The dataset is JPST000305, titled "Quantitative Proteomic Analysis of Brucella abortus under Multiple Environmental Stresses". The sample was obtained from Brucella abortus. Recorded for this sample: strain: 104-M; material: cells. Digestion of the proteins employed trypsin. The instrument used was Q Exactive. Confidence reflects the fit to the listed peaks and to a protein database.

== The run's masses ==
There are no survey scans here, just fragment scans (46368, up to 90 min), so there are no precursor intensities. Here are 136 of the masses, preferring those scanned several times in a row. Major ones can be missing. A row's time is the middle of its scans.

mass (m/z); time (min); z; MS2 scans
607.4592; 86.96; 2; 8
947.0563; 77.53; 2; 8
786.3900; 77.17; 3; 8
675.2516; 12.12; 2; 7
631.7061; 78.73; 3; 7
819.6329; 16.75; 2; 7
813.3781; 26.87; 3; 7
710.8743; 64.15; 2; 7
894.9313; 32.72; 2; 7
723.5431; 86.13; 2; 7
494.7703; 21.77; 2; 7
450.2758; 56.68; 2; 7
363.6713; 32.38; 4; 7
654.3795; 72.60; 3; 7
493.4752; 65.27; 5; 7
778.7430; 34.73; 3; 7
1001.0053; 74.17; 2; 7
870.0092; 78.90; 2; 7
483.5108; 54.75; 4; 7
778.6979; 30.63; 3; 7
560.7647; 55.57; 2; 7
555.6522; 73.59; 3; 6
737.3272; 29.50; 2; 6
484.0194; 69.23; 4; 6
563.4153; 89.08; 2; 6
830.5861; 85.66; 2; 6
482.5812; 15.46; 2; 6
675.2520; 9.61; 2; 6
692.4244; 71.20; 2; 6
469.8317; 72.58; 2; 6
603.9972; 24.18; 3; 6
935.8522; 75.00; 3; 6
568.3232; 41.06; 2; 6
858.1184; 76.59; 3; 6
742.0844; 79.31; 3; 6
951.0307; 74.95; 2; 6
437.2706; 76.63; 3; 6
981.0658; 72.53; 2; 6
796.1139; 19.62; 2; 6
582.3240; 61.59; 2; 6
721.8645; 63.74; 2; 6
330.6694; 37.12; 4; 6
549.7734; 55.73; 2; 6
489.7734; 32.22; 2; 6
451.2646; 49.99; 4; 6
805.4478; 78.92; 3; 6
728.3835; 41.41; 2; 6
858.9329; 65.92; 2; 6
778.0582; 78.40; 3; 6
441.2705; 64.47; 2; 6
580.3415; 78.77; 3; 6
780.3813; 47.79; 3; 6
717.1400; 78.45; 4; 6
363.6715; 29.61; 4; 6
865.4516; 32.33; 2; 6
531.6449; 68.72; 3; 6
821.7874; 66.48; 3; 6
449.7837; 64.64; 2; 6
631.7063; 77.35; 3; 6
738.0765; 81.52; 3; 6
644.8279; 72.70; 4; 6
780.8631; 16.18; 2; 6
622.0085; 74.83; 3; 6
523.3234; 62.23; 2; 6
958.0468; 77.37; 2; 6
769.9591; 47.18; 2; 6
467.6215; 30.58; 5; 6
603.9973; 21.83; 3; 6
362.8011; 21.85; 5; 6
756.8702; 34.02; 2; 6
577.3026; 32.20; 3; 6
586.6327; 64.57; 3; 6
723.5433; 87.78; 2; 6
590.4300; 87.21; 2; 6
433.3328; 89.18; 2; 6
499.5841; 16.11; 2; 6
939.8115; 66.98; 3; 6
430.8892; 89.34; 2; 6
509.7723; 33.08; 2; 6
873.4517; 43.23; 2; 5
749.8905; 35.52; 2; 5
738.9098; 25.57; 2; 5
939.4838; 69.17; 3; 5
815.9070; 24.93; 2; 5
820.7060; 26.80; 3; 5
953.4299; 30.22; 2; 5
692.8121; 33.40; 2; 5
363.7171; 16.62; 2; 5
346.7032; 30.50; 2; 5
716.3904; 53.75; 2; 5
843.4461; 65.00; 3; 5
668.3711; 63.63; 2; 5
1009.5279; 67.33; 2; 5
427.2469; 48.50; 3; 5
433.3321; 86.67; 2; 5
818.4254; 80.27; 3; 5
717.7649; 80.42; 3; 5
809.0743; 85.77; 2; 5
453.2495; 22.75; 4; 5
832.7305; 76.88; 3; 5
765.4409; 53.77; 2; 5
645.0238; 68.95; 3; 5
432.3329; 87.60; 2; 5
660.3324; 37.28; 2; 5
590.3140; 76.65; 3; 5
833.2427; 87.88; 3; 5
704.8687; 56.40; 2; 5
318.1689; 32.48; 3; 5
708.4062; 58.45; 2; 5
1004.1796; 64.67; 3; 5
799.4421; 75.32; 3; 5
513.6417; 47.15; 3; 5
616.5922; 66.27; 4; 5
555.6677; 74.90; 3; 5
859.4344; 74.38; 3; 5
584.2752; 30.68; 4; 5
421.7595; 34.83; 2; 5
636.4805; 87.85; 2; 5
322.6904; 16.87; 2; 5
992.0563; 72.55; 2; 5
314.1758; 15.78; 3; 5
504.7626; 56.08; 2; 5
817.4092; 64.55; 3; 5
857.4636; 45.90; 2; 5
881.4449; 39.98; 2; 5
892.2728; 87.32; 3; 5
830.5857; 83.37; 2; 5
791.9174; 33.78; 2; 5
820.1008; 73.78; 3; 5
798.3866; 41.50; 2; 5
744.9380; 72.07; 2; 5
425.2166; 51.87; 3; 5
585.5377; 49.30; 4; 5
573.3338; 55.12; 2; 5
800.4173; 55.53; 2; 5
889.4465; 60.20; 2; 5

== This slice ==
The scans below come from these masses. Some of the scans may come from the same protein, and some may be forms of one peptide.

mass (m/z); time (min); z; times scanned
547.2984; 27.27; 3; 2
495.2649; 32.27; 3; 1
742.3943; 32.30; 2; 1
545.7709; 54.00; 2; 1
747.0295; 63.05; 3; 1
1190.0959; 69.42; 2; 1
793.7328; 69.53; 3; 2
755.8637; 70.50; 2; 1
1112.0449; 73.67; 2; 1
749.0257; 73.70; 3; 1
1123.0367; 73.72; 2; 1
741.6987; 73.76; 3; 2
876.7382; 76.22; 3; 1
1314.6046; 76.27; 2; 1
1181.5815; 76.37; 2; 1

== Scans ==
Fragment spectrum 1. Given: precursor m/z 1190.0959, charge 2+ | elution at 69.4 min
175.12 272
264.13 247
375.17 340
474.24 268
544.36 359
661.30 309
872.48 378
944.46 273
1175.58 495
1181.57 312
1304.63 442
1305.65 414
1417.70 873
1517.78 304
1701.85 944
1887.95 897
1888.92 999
Labelled peaks: [(175.12, "y_1"), (264.13, "a_2"), (375.17, "b_3-H2O"), (474.24, "b_4-H2O"), (544.36, "y_4"), (661.30, "b_5-NH3"), (872.48, "y_7"), (944.46, "y_16++"), (1175.58, "y_10"), (1181.57, "parent-NH3++"), (1304.63, "y_11"), (1417.70, "y_12"), (1701.85, "y_15"), (1887.95, "y_16")]
Possible peptides:
#1 QYTVWGQVIEGMDNVDQIKR [90%]
Protein: Peptidyl-prolyl cis-trans isomerase (BruAb1_1099, Q57D44)

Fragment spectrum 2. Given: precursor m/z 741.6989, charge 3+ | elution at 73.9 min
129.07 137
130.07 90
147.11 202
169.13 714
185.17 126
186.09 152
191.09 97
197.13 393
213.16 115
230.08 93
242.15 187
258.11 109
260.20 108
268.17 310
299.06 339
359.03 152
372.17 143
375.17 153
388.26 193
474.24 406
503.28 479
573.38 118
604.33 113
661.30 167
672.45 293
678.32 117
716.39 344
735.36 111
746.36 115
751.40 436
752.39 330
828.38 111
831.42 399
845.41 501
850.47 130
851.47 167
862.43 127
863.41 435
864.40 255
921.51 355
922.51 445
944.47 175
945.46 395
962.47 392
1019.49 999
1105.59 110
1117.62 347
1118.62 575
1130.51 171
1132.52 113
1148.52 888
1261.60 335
Relative to scan 1, this peptide measures about 156.10 Da lighter. Shifted by that mass: scan 1's y_4 to 388.26 (y_3 here), y_7 to 716.39 (y_6 here), y_10 to 1019.49 (y_9 here), y_11 to 1148.52 (y_10 here).
Labelled peaks: [(185.17, "internal VI-CO"), (186.09, "internal GQ"), (213.16, "internal VI"), (242.15, "internal QI"), (260.20, "y_2"), (372.17, "internal WGQ"), (375.17, "b_3-H2O"), (388.26, "y_3"), (474.24, "b_4-H2O"), (503.28, "y_4"), (661.30, "b_5-NH3"), (678.32, "b_5"), (716.39, "y_6"), (735.36, "b_6"), (831.42, "y_7"), (845.41, "b_7-H2O"), (863.41, "b_7"), (944.47, "b_8-H2O"), (945.46, "b_8-NH3"), (962.47, "b_8"), (1019.49, "y_9"), (1130.51, "y_10-H2O"), (1148.52, "y_10"), (1261.60, "b_11")]
Possible peptides:
#1 QYTVWGQVIEGMDNVDQIK [99%]
Protein: Peptidyl-prolyl cis-trans isomerase (BruAb1_1099, Q57D44)

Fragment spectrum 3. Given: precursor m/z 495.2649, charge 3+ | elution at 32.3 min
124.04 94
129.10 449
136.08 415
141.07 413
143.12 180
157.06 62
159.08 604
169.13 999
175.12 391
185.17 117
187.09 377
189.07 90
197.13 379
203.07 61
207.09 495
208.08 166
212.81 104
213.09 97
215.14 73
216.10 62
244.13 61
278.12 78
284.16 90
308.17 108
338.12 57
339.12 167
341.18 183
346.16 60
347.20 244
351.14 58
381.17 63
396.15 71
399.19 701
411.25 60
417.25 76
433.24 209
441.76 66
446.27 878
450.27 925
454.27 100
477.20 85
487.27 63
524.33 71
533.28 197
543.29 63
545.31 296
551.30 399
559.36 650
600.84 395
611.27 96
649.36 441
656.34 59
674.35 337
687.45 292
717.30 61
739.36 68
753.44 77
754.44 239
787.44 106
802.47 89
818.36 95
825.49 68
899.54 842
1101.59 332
Labelled peaks: [(159.08, "a_2"), (169.13, "internal PV-CO"), (175.12, "y_1"), (197.13, "internal PV"), (203.07, "internal SD"), (213.09, "internal DP"), (244.13, "internal DK"), (284.16, "internal PVS"), (341.18, "internal PDK"), (347.20, "y_3"), (399.19, "internal PVSD"), (433.24, "y_12+++"), (441.76, "y_8-NH3++"), (446.27, "y_4"), (450.27, "y_8++"), (454.27, "internal PDKI"), (551.30, "y_10++"), (559.36, "y_5"), (600.84, "y_11++"), (611.27, "internal PVSDPD"), (649.36, "y_12++"), (687.45, "y_6"), (802.47, "y_7"), (899.54, "y_8"), (1101.59, "y_10")]
Possible peptides:
#1 GEPVSDPDKIVTAR [99%]
Protein: Peptidyl-prolyl cis-trans isomerase (BruAb1_1099, Q57D44)

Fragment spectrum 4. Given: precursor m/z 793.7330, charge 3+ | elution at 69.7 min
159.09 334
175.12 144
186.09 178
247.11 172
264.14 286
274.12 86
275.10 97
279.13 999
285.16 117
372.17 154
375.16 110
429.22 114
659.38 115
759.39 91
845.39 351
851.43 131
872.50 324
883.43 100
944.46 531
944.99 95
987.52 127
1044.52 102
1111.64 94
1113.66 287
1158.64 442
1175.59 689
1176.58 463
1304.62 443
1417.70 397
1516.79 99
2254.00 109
The same neutral mass as scan 1, in a different charge state and at about the same time. Recurring here: scan 1's y_1, y_7, y_10, y_11, y_12 and y_16++.
Labelled peaks: [(159.09, "imm(W)"), (175.12, "y_1"), (186.09, "internal GQ"), (264.14, "a_2"), (274.12, "b_2-H2O"), (275.10, "b_2-NH3"), (285.16, "internal GQV"), (372.17, "internal WGQ"), (375.16, "b_3-H2O"), (659.38, "y_5"), (845.39, "b_7-H2O"), (851.43, "y_15++"), (872.50, "y_7"), (944.46, "y_16++"), (987.52, "y_8"), (1044.52, "y_18++"), (1175.59, "y_10"), (1304.62, "y_11"), (1417.70, "y_12"), (1516.79, "y_13")]
Possible peptides:
#1 QYTVWGQVIEGMDNVDQIKR [99%]
Protein: Peptidyl-prolyl cis-trans isomerase (BruAb1_1099, Q57D44)

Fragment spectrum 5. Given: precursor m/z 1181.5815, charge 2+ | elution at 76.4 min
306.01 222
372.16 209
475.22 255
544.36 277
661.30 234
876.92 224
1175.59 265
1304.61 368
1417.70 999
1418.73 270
Against scan 4, the neutral mass is about 17.03 Da lighter. The peaks in common include that scan's y_10, y_11 and y_12.
Labelled peaks: [(372.16, "internal WGQ"), (475.22, "b_4"), (544.36, "y_4"), (661.30, "b_5"), (1175.59, "y_10"), (1304.61, "y_11"), (1417.70, "y_12")]
Possible peptides:
#1 (-17.03)-QYTVWGQVIEGMDNVDQIKR [90%]
Protein: Peptidyl-prolyl cis-trans isomerase (BruAb1_1099, Q57D44)

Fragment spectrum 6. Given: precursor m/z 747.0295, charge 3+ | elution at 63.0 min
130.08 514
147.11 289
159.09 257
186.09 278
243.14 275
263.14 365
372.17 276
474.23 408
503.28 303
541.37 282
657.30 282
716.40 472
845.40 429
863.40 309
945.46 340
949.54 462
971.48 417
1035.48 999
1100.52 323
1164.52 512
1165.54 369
Against scan 2, this peptide measures about 15.99 Da heavier. The peaks in common include that scan's b_7, y_4 and y_6. Moved by the same mass: that scan's y_9 to 1035.48, y_10 to 1164.52.
Labelled peaks: [(147.11, "y_1"), (159.09, "imm(W)"), (186.09, "internal GQ"), (243.14, "internal IE"), (372.17, "internal WGQ"), (474.23, "b_4-H2O"), (503.28, "y_4"), (716.40, "y_6"), (845.40, "b_7-H2O"), (863.40, "b_7"), (945.46, "b_8-NH3"), (971.48, "y_9-CH4SO"), (1035.48, "y_9"), (1100.52, "y_10-CH4SO"), (1164.52, "y_10")]
Possible peptides:
#1 QYTVWGQVIEGM(+15.99)DNVDQIK [90%]
Protein: Peptidyl-prolyl cis-trans isomerase (BruAb1_1099, Q57D44)

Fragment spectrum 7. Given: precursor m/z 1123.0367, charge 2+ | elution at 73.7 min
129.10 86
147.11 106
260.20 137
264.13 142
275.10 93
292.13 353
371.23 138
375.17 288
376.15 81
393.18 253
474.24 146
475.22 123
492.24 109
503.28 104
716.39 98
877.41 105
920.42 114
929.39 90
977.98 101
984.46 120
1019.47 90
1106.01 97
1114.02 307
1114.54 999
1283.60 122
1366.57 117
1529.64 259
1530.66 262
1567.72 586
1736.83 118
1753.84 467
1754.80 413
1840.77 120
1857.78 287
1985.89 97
Relative to scan 2, this peptide measures about 21.98 Da heavier. Recurring here: scan 2's y_2, y_4, y_6 and y_9. Moved by the same mass: scan 2's b_11 to 1283.60.
Labelled peaks: [(129.10, "y_1-H2O"), (147.11, "y_1"), (260.20, "y_2"), (264.13, "a_2"), (275.10, "b_2-NH3"), (292.13, "b_2"), (371.23, "y_3-NH3"), (375.17, "b_3-H2O"), (376.15, "b_3-NH3"), (393.18, "b_3"), (474.24, "b_4-H2O"), (475.22, "b_4-NH3"), (492.24, "b_4"), (503.28, "y_4"), (716.39, "y_6"), (877.41, "y_15++"), (1019.47, "y_9"), (1114.02, "parent-H2O++"), (1114.54, "parent-NH3++"), (1283.60, "b_11"), (1567.72, "y_14"), (1736.83, "y_15-NH3"), (1753.84, "y_15"), (1840.77, "b_16-NH3"), (1857.78, "b_16"), (1985.89, "b_17")]
Possible peptides:
#1 QYTVWGQVIEGMDNVDQIK with a sodium ion in place of a proton (+21.982 Da); the site is not settled [90%]
Protein: Peptidyl-prolyl cis-trans isomerase (BruAb1_1099, Q57D44)

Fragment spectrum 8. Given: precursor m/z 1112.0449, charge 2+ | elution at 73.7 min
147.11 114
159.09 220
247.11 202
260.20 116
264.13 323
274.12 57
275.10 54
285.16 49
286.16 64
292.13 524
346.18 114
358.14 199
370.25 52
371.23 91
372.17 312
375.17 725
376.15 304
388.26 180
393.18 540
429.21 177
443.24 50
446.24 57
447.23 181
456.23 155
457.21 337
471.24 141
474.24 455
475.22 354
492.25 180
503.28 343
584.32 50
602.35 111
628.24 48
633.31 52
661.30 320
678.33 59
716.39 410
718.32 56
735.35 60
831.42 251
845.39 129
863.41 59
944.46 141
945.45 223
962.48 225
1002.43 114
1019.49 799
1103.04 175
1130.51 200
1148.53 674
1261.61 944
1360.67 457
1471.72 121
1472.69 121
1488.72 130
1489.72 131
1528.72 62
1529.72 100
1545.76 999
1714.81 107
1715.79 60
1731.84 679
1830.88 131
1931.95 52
Same neutral mass as scan 2, at another charge and at about the same time. Recurring here: scan 2's b_8, y_2, y_3, y_4, y_6, y_7, y_9 and y_10.
Labelled peaks: [(147.11, "y_1"), (159.09, "imm(W)"), (260.20, "y_2"), (264.13, "a_2"), (274.12, "b_2-H2O"), (275.10, "b_2-NH3"), (285.16, "internal GQV"), (286.16, "internal VW"), (292.13, "b_2"), (370.25, "y_3-H2O"), (371.23, "y_3-NH3"), (372.17, "internal WGQ"), (375.17, "b_3-H2O"), (376.15, "b_3-NH3"), (388.26, "y_3"), (393.18, "b_3"), (471.24, "internal VWGQ"), (474.24, "b_4-H2O"), (475.22, "b_4-NH3"), (492.25, "b_4"), (503.28, "y_4"), (602.35, "y_5"), (661.30, "b_5-NH3"), (678.33, "b_5"), (716.39, "y_6"), (718.32, "b_6-NH3"), (735.35, "b_6"), (831.42, "y_7"), (845.39, "b_7-H2O"), (863.41, "b_7"), (944.46, "b_8-H2O"), (945.45, "b_8-NH3"), (962.48, "b_8"), (1019.49, "y_9"), (1103.04, "parent-H2O++"), (1130.51, "y_10-H2O"), (1148.53, "y_10"), (1360.67, "y_12"), (1471.72, "y_13-NH3"), (1545.76, "y_14"), (1714.81, "y_15-NH3"), (1731.84, "y_15"), (1931.95, "y_17")]
Possible peptides:
#1 QYTVWGQVIEGMDNVDQIK [85%]
#2 QYTVWGQVIEMGDNVDQIK [10%]
Protein: Peptidyl-prolyl cis-trans isomerase (BruAb1_1099, Q57D44)

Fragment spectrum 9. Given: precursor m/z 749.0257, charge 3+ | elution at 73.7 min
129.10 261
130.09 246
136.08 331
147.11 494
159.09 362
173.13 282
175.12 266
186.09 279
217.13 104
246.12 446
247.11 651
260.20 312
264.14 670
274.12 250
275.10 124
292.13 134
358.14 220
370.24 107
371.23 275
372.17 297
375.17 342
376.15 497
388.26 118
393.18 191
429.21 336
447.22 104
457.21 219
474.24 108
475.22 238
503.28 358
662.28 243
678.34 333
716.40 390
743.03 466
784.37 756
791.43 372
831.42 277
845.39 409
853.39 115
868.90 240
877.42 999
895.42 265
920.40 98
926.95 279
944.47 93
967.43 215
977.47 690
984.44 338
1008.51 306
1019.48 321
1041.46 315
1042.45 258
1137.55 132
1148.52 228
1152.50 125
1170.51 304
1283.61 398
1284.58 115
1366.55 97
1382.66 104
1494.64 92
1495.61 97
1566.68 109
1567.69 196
Same neutral mass as scan 7, in a different charge state and at about the same time. A modification may sit on another residue here, which would move the fragments between the two sites. The peaks in common include that scan's b_2, b_3, y_1, y_2, y_4, y_6 and y_15++.
Labelled peaks: [(129.10, "y_1-H2O"), (130.09, "y_1-NH3"), (136.08, "imm(Y)"), (147.11, "y_1"), (159.09, "imm(W)"), (186.09, "internal GQ"), (260.20, "y_2"), (264.14, "a_2"), (274.12, "b_2-H2O"), (275.10, "b_2-NH3"), (292.13, "b_2"), (370.24, "y_3-H2O"), (371.23, "y_3-NH3"), (372.17, "internal WGQ"), (375.17, "b_3-H2O"), (376.15, "b_3-NH3"), (388.26, "y_3"), (393.18, "b_3"), (457.21, "internal NVDQ"), (474.24, "b_4-H2O"), (475.22, "b_4-NH3"), (503.28, "y_4"), (678.34, "b_5"), (716.40, "y_6"), (743.03, "parent-H2O+++"), (784.37, "y_14++"), (845.39, "b_7-H2O"), (853.39, "y_7"), (868.90, "y_15-NH3++"), (877.42, "y_15++"), (926.95, "y_16++"), (944.47, "b_8-H2O"), (967.43, "y_8-NH3"), (977.47, "y_17++"), (984.44, "y_8"), (1041.46, "y_9"), (1152.50, "y_10-H2O"), (1170.51, "y_10"), (1283.61, "y_11"), (1382.66, "y_12")]
Possible peptides:
#1 QYTVWGQVIEGMDNVDQIK with a sodium ion in place of a proton (+21.982 Da); the site is not settled [90%]
Protein: Peptidyl-prolyl cis-trans isomerase (BruAb1_1099, Q57D44)

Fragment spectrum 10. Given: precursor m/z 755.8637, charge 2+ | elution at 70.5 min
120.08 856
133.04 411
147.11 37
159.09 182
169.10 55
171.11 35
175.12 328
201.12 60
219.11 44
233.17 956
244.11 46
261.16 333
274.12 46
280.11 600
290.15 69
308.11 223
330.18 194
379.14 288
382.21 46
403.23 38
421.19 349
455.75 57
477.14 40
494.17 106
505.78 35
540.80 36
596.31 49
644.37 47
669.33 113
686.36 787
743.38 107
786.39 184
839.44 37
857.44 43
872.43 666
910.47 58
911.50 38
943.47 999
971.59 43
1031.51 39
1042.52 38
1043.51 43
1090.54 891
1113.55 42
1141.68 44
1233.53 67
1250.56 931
Labelled peaks: [(120.08, "imm(F)"), (133.04, "imm(C(cam))"), (159.09, "imm(W)"), (169.10, "internal AP"), (175.12, "y_1"), (219.11, "internal FA"), (233.17, "a_2"), (261.16, "b_2"), (274.12, "internal IC(+57.02)"), (280.11, "internal C(+57.02)F-CO"), (290.15, "y_2"), (308.11, "internal C(+57.02)F"), (379.14, "internal C(+57.02)FA"), (403.23, "y_3"), (421.19, "b_3"), (494.17, "internal C(+57.02)FAD"), (669.33, "y_5-NH3"), (686.36, "y_5"), (872.43, "y_7"), (943.47, "y_8"), (1090.54, "y_9"), (1233.53, "y_10-NH3"), (1250.56, "y_10")]
Possible peptides:
#1 FIC(+57.02)FADAPWLDR [99%]
Protein: Peptidyl-prolyl cis-trans isomerase (BruAb1_1099, Q57D44)

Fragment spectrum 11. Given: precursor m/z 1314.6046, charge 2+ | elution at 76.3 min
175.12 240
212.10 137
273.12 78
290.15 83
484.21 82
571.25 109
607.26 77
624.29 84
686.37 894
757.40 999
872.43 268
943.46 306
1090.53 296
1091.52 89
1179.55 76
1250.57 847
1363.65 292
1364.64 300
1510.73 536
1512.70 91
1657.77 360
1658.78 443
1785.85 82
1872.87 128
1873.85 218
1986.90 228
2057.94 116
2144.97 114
Compared with scan 10, this peptide measures about 1117.48 Da heavier. Shared peaks include that scan's y_1, y_2, y_5, y_7, y_8, y_9 and y_10.
Labelled peaks: [(175.12, "y_1"), (212.10, "internal NP"), (273.12, "b_3"), (290.15, "y_2"), (484.21, "b_5"), (571.25, "b_6"), (624.29, "b_7-H2O"), (686.37, "y_5"), (757.40, "y_6"), (872.43, "y_7"), (943.46, "y_8"), (1090.53, "y_9"), (1250.57, "y_10"), (1363.65, "y_11"), (1510.73, "y_12"), (1657.77, "y_13"), (1658.78, "y_13 13C"), (1785.85, "y_14"), (1872.87, "y_15"), (1986.90, "y_16"), (2057.94, "y_17"), (2144.97, "y_18")]
Possible peptides:
#1 SANPNSANSQFFIC(+57.02)FADAPWLDR [99%]
Protein: Peptidyl-prolyl cis-trans isomerase (BruAb1_1099, Q57D44)

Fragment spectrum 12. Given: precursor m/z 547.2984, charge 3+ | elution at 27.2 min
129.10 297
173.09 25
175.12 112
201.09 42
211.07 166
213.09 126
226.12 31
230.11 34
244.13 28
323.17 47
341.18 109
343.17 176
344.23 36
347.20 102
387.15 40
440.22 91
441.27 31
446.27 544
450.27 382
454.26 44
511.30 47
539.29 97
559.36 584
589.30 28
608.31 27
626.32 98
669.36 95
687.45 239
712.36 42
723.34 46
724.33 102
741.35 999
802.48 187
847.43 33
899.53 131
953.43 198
Compared with scan 3, the neutral mass is about 156.10 Da heavier. Recurring here: scan 3's y_1, y_3, y_4, y_5, y_6, y_7, y_8 and y_8++.
Labelled peaks: [(173.09, "internal TA"), (175.12, "y_1"), (213.09, "internal DP"), (244.13, "internal DK"), (341.18, "internal PDK"), (343.17, "b_3"), (344.23, "y_6++"), (347.20, "y_3"), (440.22, "b_4"), (441.27, "y_8-H2O++"), (446.27, "y_4"), (450.27, "y_8++"), (454.26, "internal PDKI"), (511.30, "a_5"), (539.29, "b_5"), (559.36, "y_5"), (589.30, "b_11-NH3++"), (608.31, "b_6-H2O"), (626.32, "b_6"), (687.45, "y_6"), (723.34, "b_7-H2O"), (724.33, "b_7-NH3"), (741.35, "b_7"), (802.48, "y_7"), (899.53, "y_8"), (953.43, "b_9")]
Possible peptides:
#1 RGEPVSDPDKIVTAR [99%]
Protein: Peptidyl-prolyl cis-trans isomerase (BruAb1_1099, Q57D44)

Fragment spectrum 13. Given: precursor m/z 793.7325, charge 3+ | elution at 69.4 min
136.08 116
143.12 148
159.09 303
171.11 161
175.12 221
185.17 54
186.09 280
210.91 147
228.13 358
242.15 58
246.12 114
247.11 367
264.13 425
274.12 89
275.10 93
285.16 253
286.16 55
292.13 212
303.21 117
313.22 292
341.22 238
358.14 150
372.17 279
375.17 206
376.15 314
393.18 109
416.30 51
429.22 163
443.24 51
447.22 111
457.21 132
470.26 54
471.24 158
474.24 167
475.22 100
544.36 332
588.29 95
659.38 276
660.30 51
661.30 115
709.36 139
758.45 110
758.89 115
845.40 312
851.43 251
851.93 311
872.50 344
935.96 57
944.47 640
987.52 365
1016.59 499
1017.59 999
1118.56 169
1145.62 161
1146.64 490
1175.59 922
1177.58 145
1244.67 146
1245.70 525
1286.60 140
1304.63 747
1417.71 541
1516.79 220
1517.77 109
The same precursor as scan 4 and at about the same time. Recurring here: scan 4's y_7, y_8, y_10, y_11, y_12, y_13, y_15++ and y_16++.
Labelled peaks: [(136.08, "imm(Y)"), (159.09, "imm(W)"), (175.12, "y_1"), (186.09, "internal GQ"), (228.13, "internal QV"), (242.15, "internal QI"), (264.13, "a_2"), (274.12, "b_2-H2O"), (275.10, "b_2-NH3"), (285.16, "internal GQV"), (286.16, "internal VW"), (292.13, "b_2"), (303.21, "y_2"), (341.22, "internal QVI"), (372.17, "internal WGQ"), (375.17, "b_3-H2O"), (376.15, "b_3-NH3"), (393.18, "b_3"), (416.30, "y_3"), (470.26, "internal QVIE"), (471.24, "internal VWGQ"), (474.24, "b_4-H2O"), (475.22, "b_4-NH3"), (544.36, "y_4"), (588.29, "y_10++"), (659.38, "y_5"), (661.30, "b_5-NH3"), (709.36, "y_12++"), (758.45, "y_6"), (758.89, "y_13++"), (845.40, "b_7-H2O"), (851.43, "y_15++"), (851.93, "y_15++ 13C"), (872.50, "y_7"), (935.96, "y_16-NH3++"), (944.47, "y_16++"), (987.52, "y_8"), (1118.56, "y_9"), (1175.59, "y_10"), (1304.63, "y_11"), (1417.71, "y_12"), (1516.79, "y_13")]
Possible peptides:
#1 QYTVWGQVIEGMDNVDQIKR [99%]
Protein: Peptidyl-prolyl cis-trans isomerase (BruAb1_1099, Q57D44)

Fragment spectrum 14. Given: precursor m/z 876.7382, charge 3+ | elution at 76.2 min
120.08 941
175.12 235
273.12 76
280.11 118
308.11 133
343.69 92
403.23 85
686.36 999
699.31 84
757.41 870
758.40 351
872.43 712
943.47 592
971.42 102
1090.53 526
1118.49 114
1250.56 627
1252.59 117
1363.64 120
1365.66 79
Same neutral mass as scan 11, at another charge and at about the same time. Shared peaks include that scan's y_1, y_5, y_6, y_7, y_8, y_9, y_10 and y_11.
Labelled peaks: [(120.08, "imm(F)"), (175.12, "y_1"), (273.12, "b_3"), (280.11, "internal C(+57.02)F-CO"), (308.11, "internal C(+57.02)F"), (343.69, "y_5++"), (403.23, "y_3"), (686.36, "y_5"), (757.41, "y_6"), (872.43, "y_7"), (943.47, "y_8"), (971.42, "b_10"), (1090.53, "y_9"), (1118.49, "b_11"), (1250.56, "y_10"), (1363.64, "y_11")]
Possible peptides:
#1 SANPNSANSQFFIC(+57.02)FADAPWLDR [99%]
Protein: Peptidyl-prolyl cis-trans isomerase (BruAb1_1099, Q57D44)

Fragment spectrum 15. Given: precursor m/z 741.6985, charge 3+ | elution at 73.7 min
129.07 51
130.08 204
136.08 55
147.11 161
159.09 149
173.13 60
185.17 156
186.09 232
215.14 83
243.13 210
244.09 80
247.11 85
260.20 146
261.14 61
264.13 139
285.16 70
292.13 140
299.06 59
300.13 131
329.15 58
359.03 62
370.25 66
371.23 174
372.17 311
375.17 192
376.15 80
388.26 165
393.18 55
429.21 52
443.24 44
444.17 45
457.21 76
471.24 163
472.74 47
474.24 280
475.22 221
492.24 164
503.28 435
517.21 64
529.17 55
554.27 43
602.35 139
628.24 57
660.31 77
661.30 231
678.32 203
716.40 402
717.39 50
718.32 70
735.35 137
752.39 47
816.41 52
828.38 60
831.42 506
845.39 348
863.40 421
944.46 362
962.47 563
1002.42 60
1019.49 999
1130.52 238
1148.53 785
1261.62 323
Same precursor as scan 2 and at about the same time. The peaks in common include that scan's b_11, y_2, y_3, y_4, y_6, y_7, y_9 and y_10.
Labelled peaks: [(136.08, "imm(Y)"), (147.11, "y_1"), (159.09, "imm(W)"), (186.09, "internal GQ"), (243.13, "y_4-H2O++"), (244.09, "internal DQ"), (260.20, "y_2"), (264.13, "a_2"), (285.16, "internal GQV"), (292.13, "b_2"), (329.15, "internal DNV"), (370.25, "y_3-H2O"), (371.23, "y_3-NH3"), (372.17, "internal WGQ"), (375.17, "b_3-H2O"), (376.15, "b_3-NH3"), (388.26, "y_3"), (393.18, "b_3"), (444.17, "internal DNVD"), (471.24, "internal VWGQ"), (472.74, "y_8-H2O++"), (474.24, "b_4-H2O"), (475.22, "b_4-NH3"), (492.24, "b_4"), (503.28, "y_4"), (602.35, "y_5"), (660.31, "b_5-H2O"), (661.30, "b_5-NH3"), (678.32, "b_5"), (716.40, "y_6"), (718.32, "b_6-NH3"), (735.35, "b_6"), (831.42, "y_7"), (845.39, "b_7-H2O"), (863.40, "b_7"), (944.46, "b_8-H2O"), (962.47, "b_8"), (1019.49, "y_9"), (1130.52, "y_10-H2O"), (1148.53, "y_10"), (1261.62, "b_11")]
Possible peptides:
#1 QYTVWGQVIEGMDNVDQIK [99%]
Protein: Peptidyl-prolyl cis-trans isomerase (BruAb1_1099, Q57D44)

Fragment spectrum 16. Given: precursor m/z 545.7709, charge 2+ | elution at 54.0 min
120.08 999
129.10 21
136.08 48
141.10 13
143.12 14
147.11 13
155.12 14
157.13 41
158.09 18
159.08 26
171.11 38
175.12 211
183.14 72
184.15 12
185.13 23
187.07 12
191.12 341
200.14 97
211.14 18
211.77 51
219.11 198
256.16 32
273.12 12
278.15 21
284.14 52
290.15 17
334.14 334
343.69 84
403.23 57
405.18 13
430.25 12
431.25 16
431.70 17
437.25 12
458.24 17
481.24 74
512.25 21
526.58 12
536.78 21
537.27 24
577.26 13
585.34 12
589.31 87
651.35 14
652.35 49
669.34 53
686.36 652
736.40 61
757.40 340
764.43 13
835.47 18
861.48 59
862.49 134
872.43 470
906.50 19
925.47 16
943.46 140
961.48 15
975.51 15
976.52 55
Compared with scan 10, the neutral mass is about 420.19 Da lighter. Shared peaks include scan 10's y_1, y_2, y_3, y_5, y_7 and y_8.
Labelled peaks: [(120.08, "imm(F)"), (158.09, "y_1-NH3"), (175.12, "y_1"), (187.07, "internal AD"), (191.12, "a_2"), (219.11, "b_2"), (273.12, "y_2-NH3"), (284.14, "internal PW"), (290.15, "y_2"), (334.14, "b_3"), (343.69, "y_5++"), (403.23, "y_3"), (405.18, "b_4"), (512.25, "internal PWLD"), (589.31, "y_4"), (669.34, "y_5-NH3"), (686.36, "y_5"), (757.40, "y_6"), (872.43, "y_7"), (943.46, "y_8")]
Possible peptides:
#1 FADAPWLDR [99%]
Protein: Peptidyl-prolyl cis-trans isomerase (BruAb1_1099, Q57D44)

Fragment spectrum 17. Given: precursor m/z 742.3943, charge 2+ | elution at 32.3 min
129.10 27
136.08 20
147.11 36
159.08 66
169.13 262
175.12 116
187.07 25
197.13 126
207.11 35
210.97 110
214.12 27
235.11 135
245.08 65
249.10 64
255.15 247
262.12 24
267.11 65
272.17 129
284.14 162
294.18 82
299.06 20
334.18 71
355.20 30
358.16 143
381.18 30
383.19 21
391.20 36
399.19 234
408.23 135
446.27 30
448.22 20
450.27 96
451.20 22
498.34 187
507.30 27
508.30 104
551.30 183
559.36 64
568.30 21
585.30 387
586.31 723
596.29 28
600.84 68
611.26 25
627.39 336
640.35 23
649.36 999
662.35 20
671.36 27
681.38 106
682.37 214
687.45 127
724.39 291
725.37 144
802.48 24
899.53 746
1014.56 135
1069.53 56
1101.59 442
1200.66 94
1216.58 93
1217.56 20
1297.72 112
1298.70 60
Same neutral mass as scan 3, in a different charge state and at about the same time. Shared peaks include that scan's y_6, y_7, y_8, y_8++, y_10, y_10++, y_11++ and y_12++.
Labelled peaks: [(159.08, "a_2"), (175.12, "y_1"), (187.07, "b_2"), (355.20, "a_4"), (383.19, "b_4"), (399.19, "internal PVSD"), (446.27, "y_4"), (450.27, "y_8++"), (551.30, "y_10++"), (559.36, "y_5"), (600.84, "y_11++"), (611.26, "internal PVSDPD"), (640.35, "y_12-H2O++"), (649.36, "y_12++"), (687.45, "y_6"), (802.48, "y_7"), (899.53, "y_8"), (1014.56, "y_9"), (1101.59, "y_10"), (1200.66, "y_11"), (1297.72, "y_12")]
Possible peptides:
#1 GEPVSDPDKIVTAR [99%]
Protein: Peptidyl-prolyl cis-trans isomerase (BruAb1_1099, Q57D44)

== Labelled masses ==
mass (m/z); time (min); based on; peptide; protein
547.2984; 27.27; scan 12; RGEPVSDPDKIVTAR; Peptidyl-prolyl cis-trans isomerase (Q57D44)
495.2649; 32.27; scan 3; GEPVSDPDKIVTAR; Peptidyl-prolyl cis-trans isomerase (Q57D44)
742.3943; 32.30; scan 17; GEPVSDPDKIVTAR; Peptidyl-prolyl cis-trans isomerase (Q57D44)
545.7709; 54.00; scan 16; FADAPWLDR; Peptidyl-prolyl cis-trans isomerase (Q57D44)
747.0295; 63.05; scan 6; QYTVWGQVIEGM(+15.99)DNVDQIK; Peptidyl-prolyl cis-trans isomerase (Q57D44)
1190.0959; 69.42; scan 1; QYTVWGQVIEGMDNVDQIKR; Peptidyl-prolyl cis-trans isomerase (Q57D44)
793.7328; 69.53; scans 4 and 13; QYTVWGQVIEGMDNVDQIKR; Peptidyl-prolyl cis-trans isomerase (Q57D44)
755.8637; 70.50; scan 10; FIC(+57.02)FADAPWLDR; Peptidyl-prolyl cis-trans isomerase (Q57D44)
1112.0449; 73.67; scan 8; QYTVWGQVIEGMDNVDQIK; Peptidyl-prolyl cis-trans isomerase (Q57D44)
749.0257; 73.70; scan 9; QYTVWGQVIEGMDNVDQIK and a sodium ion in place of a proton (+21.982 Da), position not fixed by the fragments; Peptidyl-prolyl cis-trans isomerase (Q57D44)
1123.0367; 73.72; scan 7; QYTVWGQVIEGMDNVDQIK plus a sodium ion in place of a proton (+21.982 Da), site not determined; Peptidyl-prolyl cis-trans isomerase (Q57D44)
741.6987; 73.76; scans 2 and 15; QYTVWGQVIEGMDNVDQIK; Peptidyl-prolyl cis-trans isomerase (Q57D44)
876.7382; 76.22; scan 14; SANPNSANSQFFIC(+57.02)FADAPWLDR; Peptidyl-prolyl cis-trans isomerase (Q57D44)
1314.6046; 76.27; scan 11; SANPNSANSQFFIC(+57.02)FADAPWLDR; Peptidyl-prolyl cis-trans isomerase (Q57D44)
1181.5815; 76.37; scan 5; (-17.03)-QYTVWGQVIEGMDNVDQIKR; Peptidyl-prolyl cis-trans isomerase (Q57D44)

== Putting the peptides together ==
- Scans 1, 2, 3, 4, 5, 6, 7, 8, 9, 10, 11, 12, 13, 14, 15, 16 and 17: 7 peptides of Peptidyl-prolyl cis-trans isomerase (BruAb1_1099, Q57D44). These scans cover residues 107-163 of its 168 residues.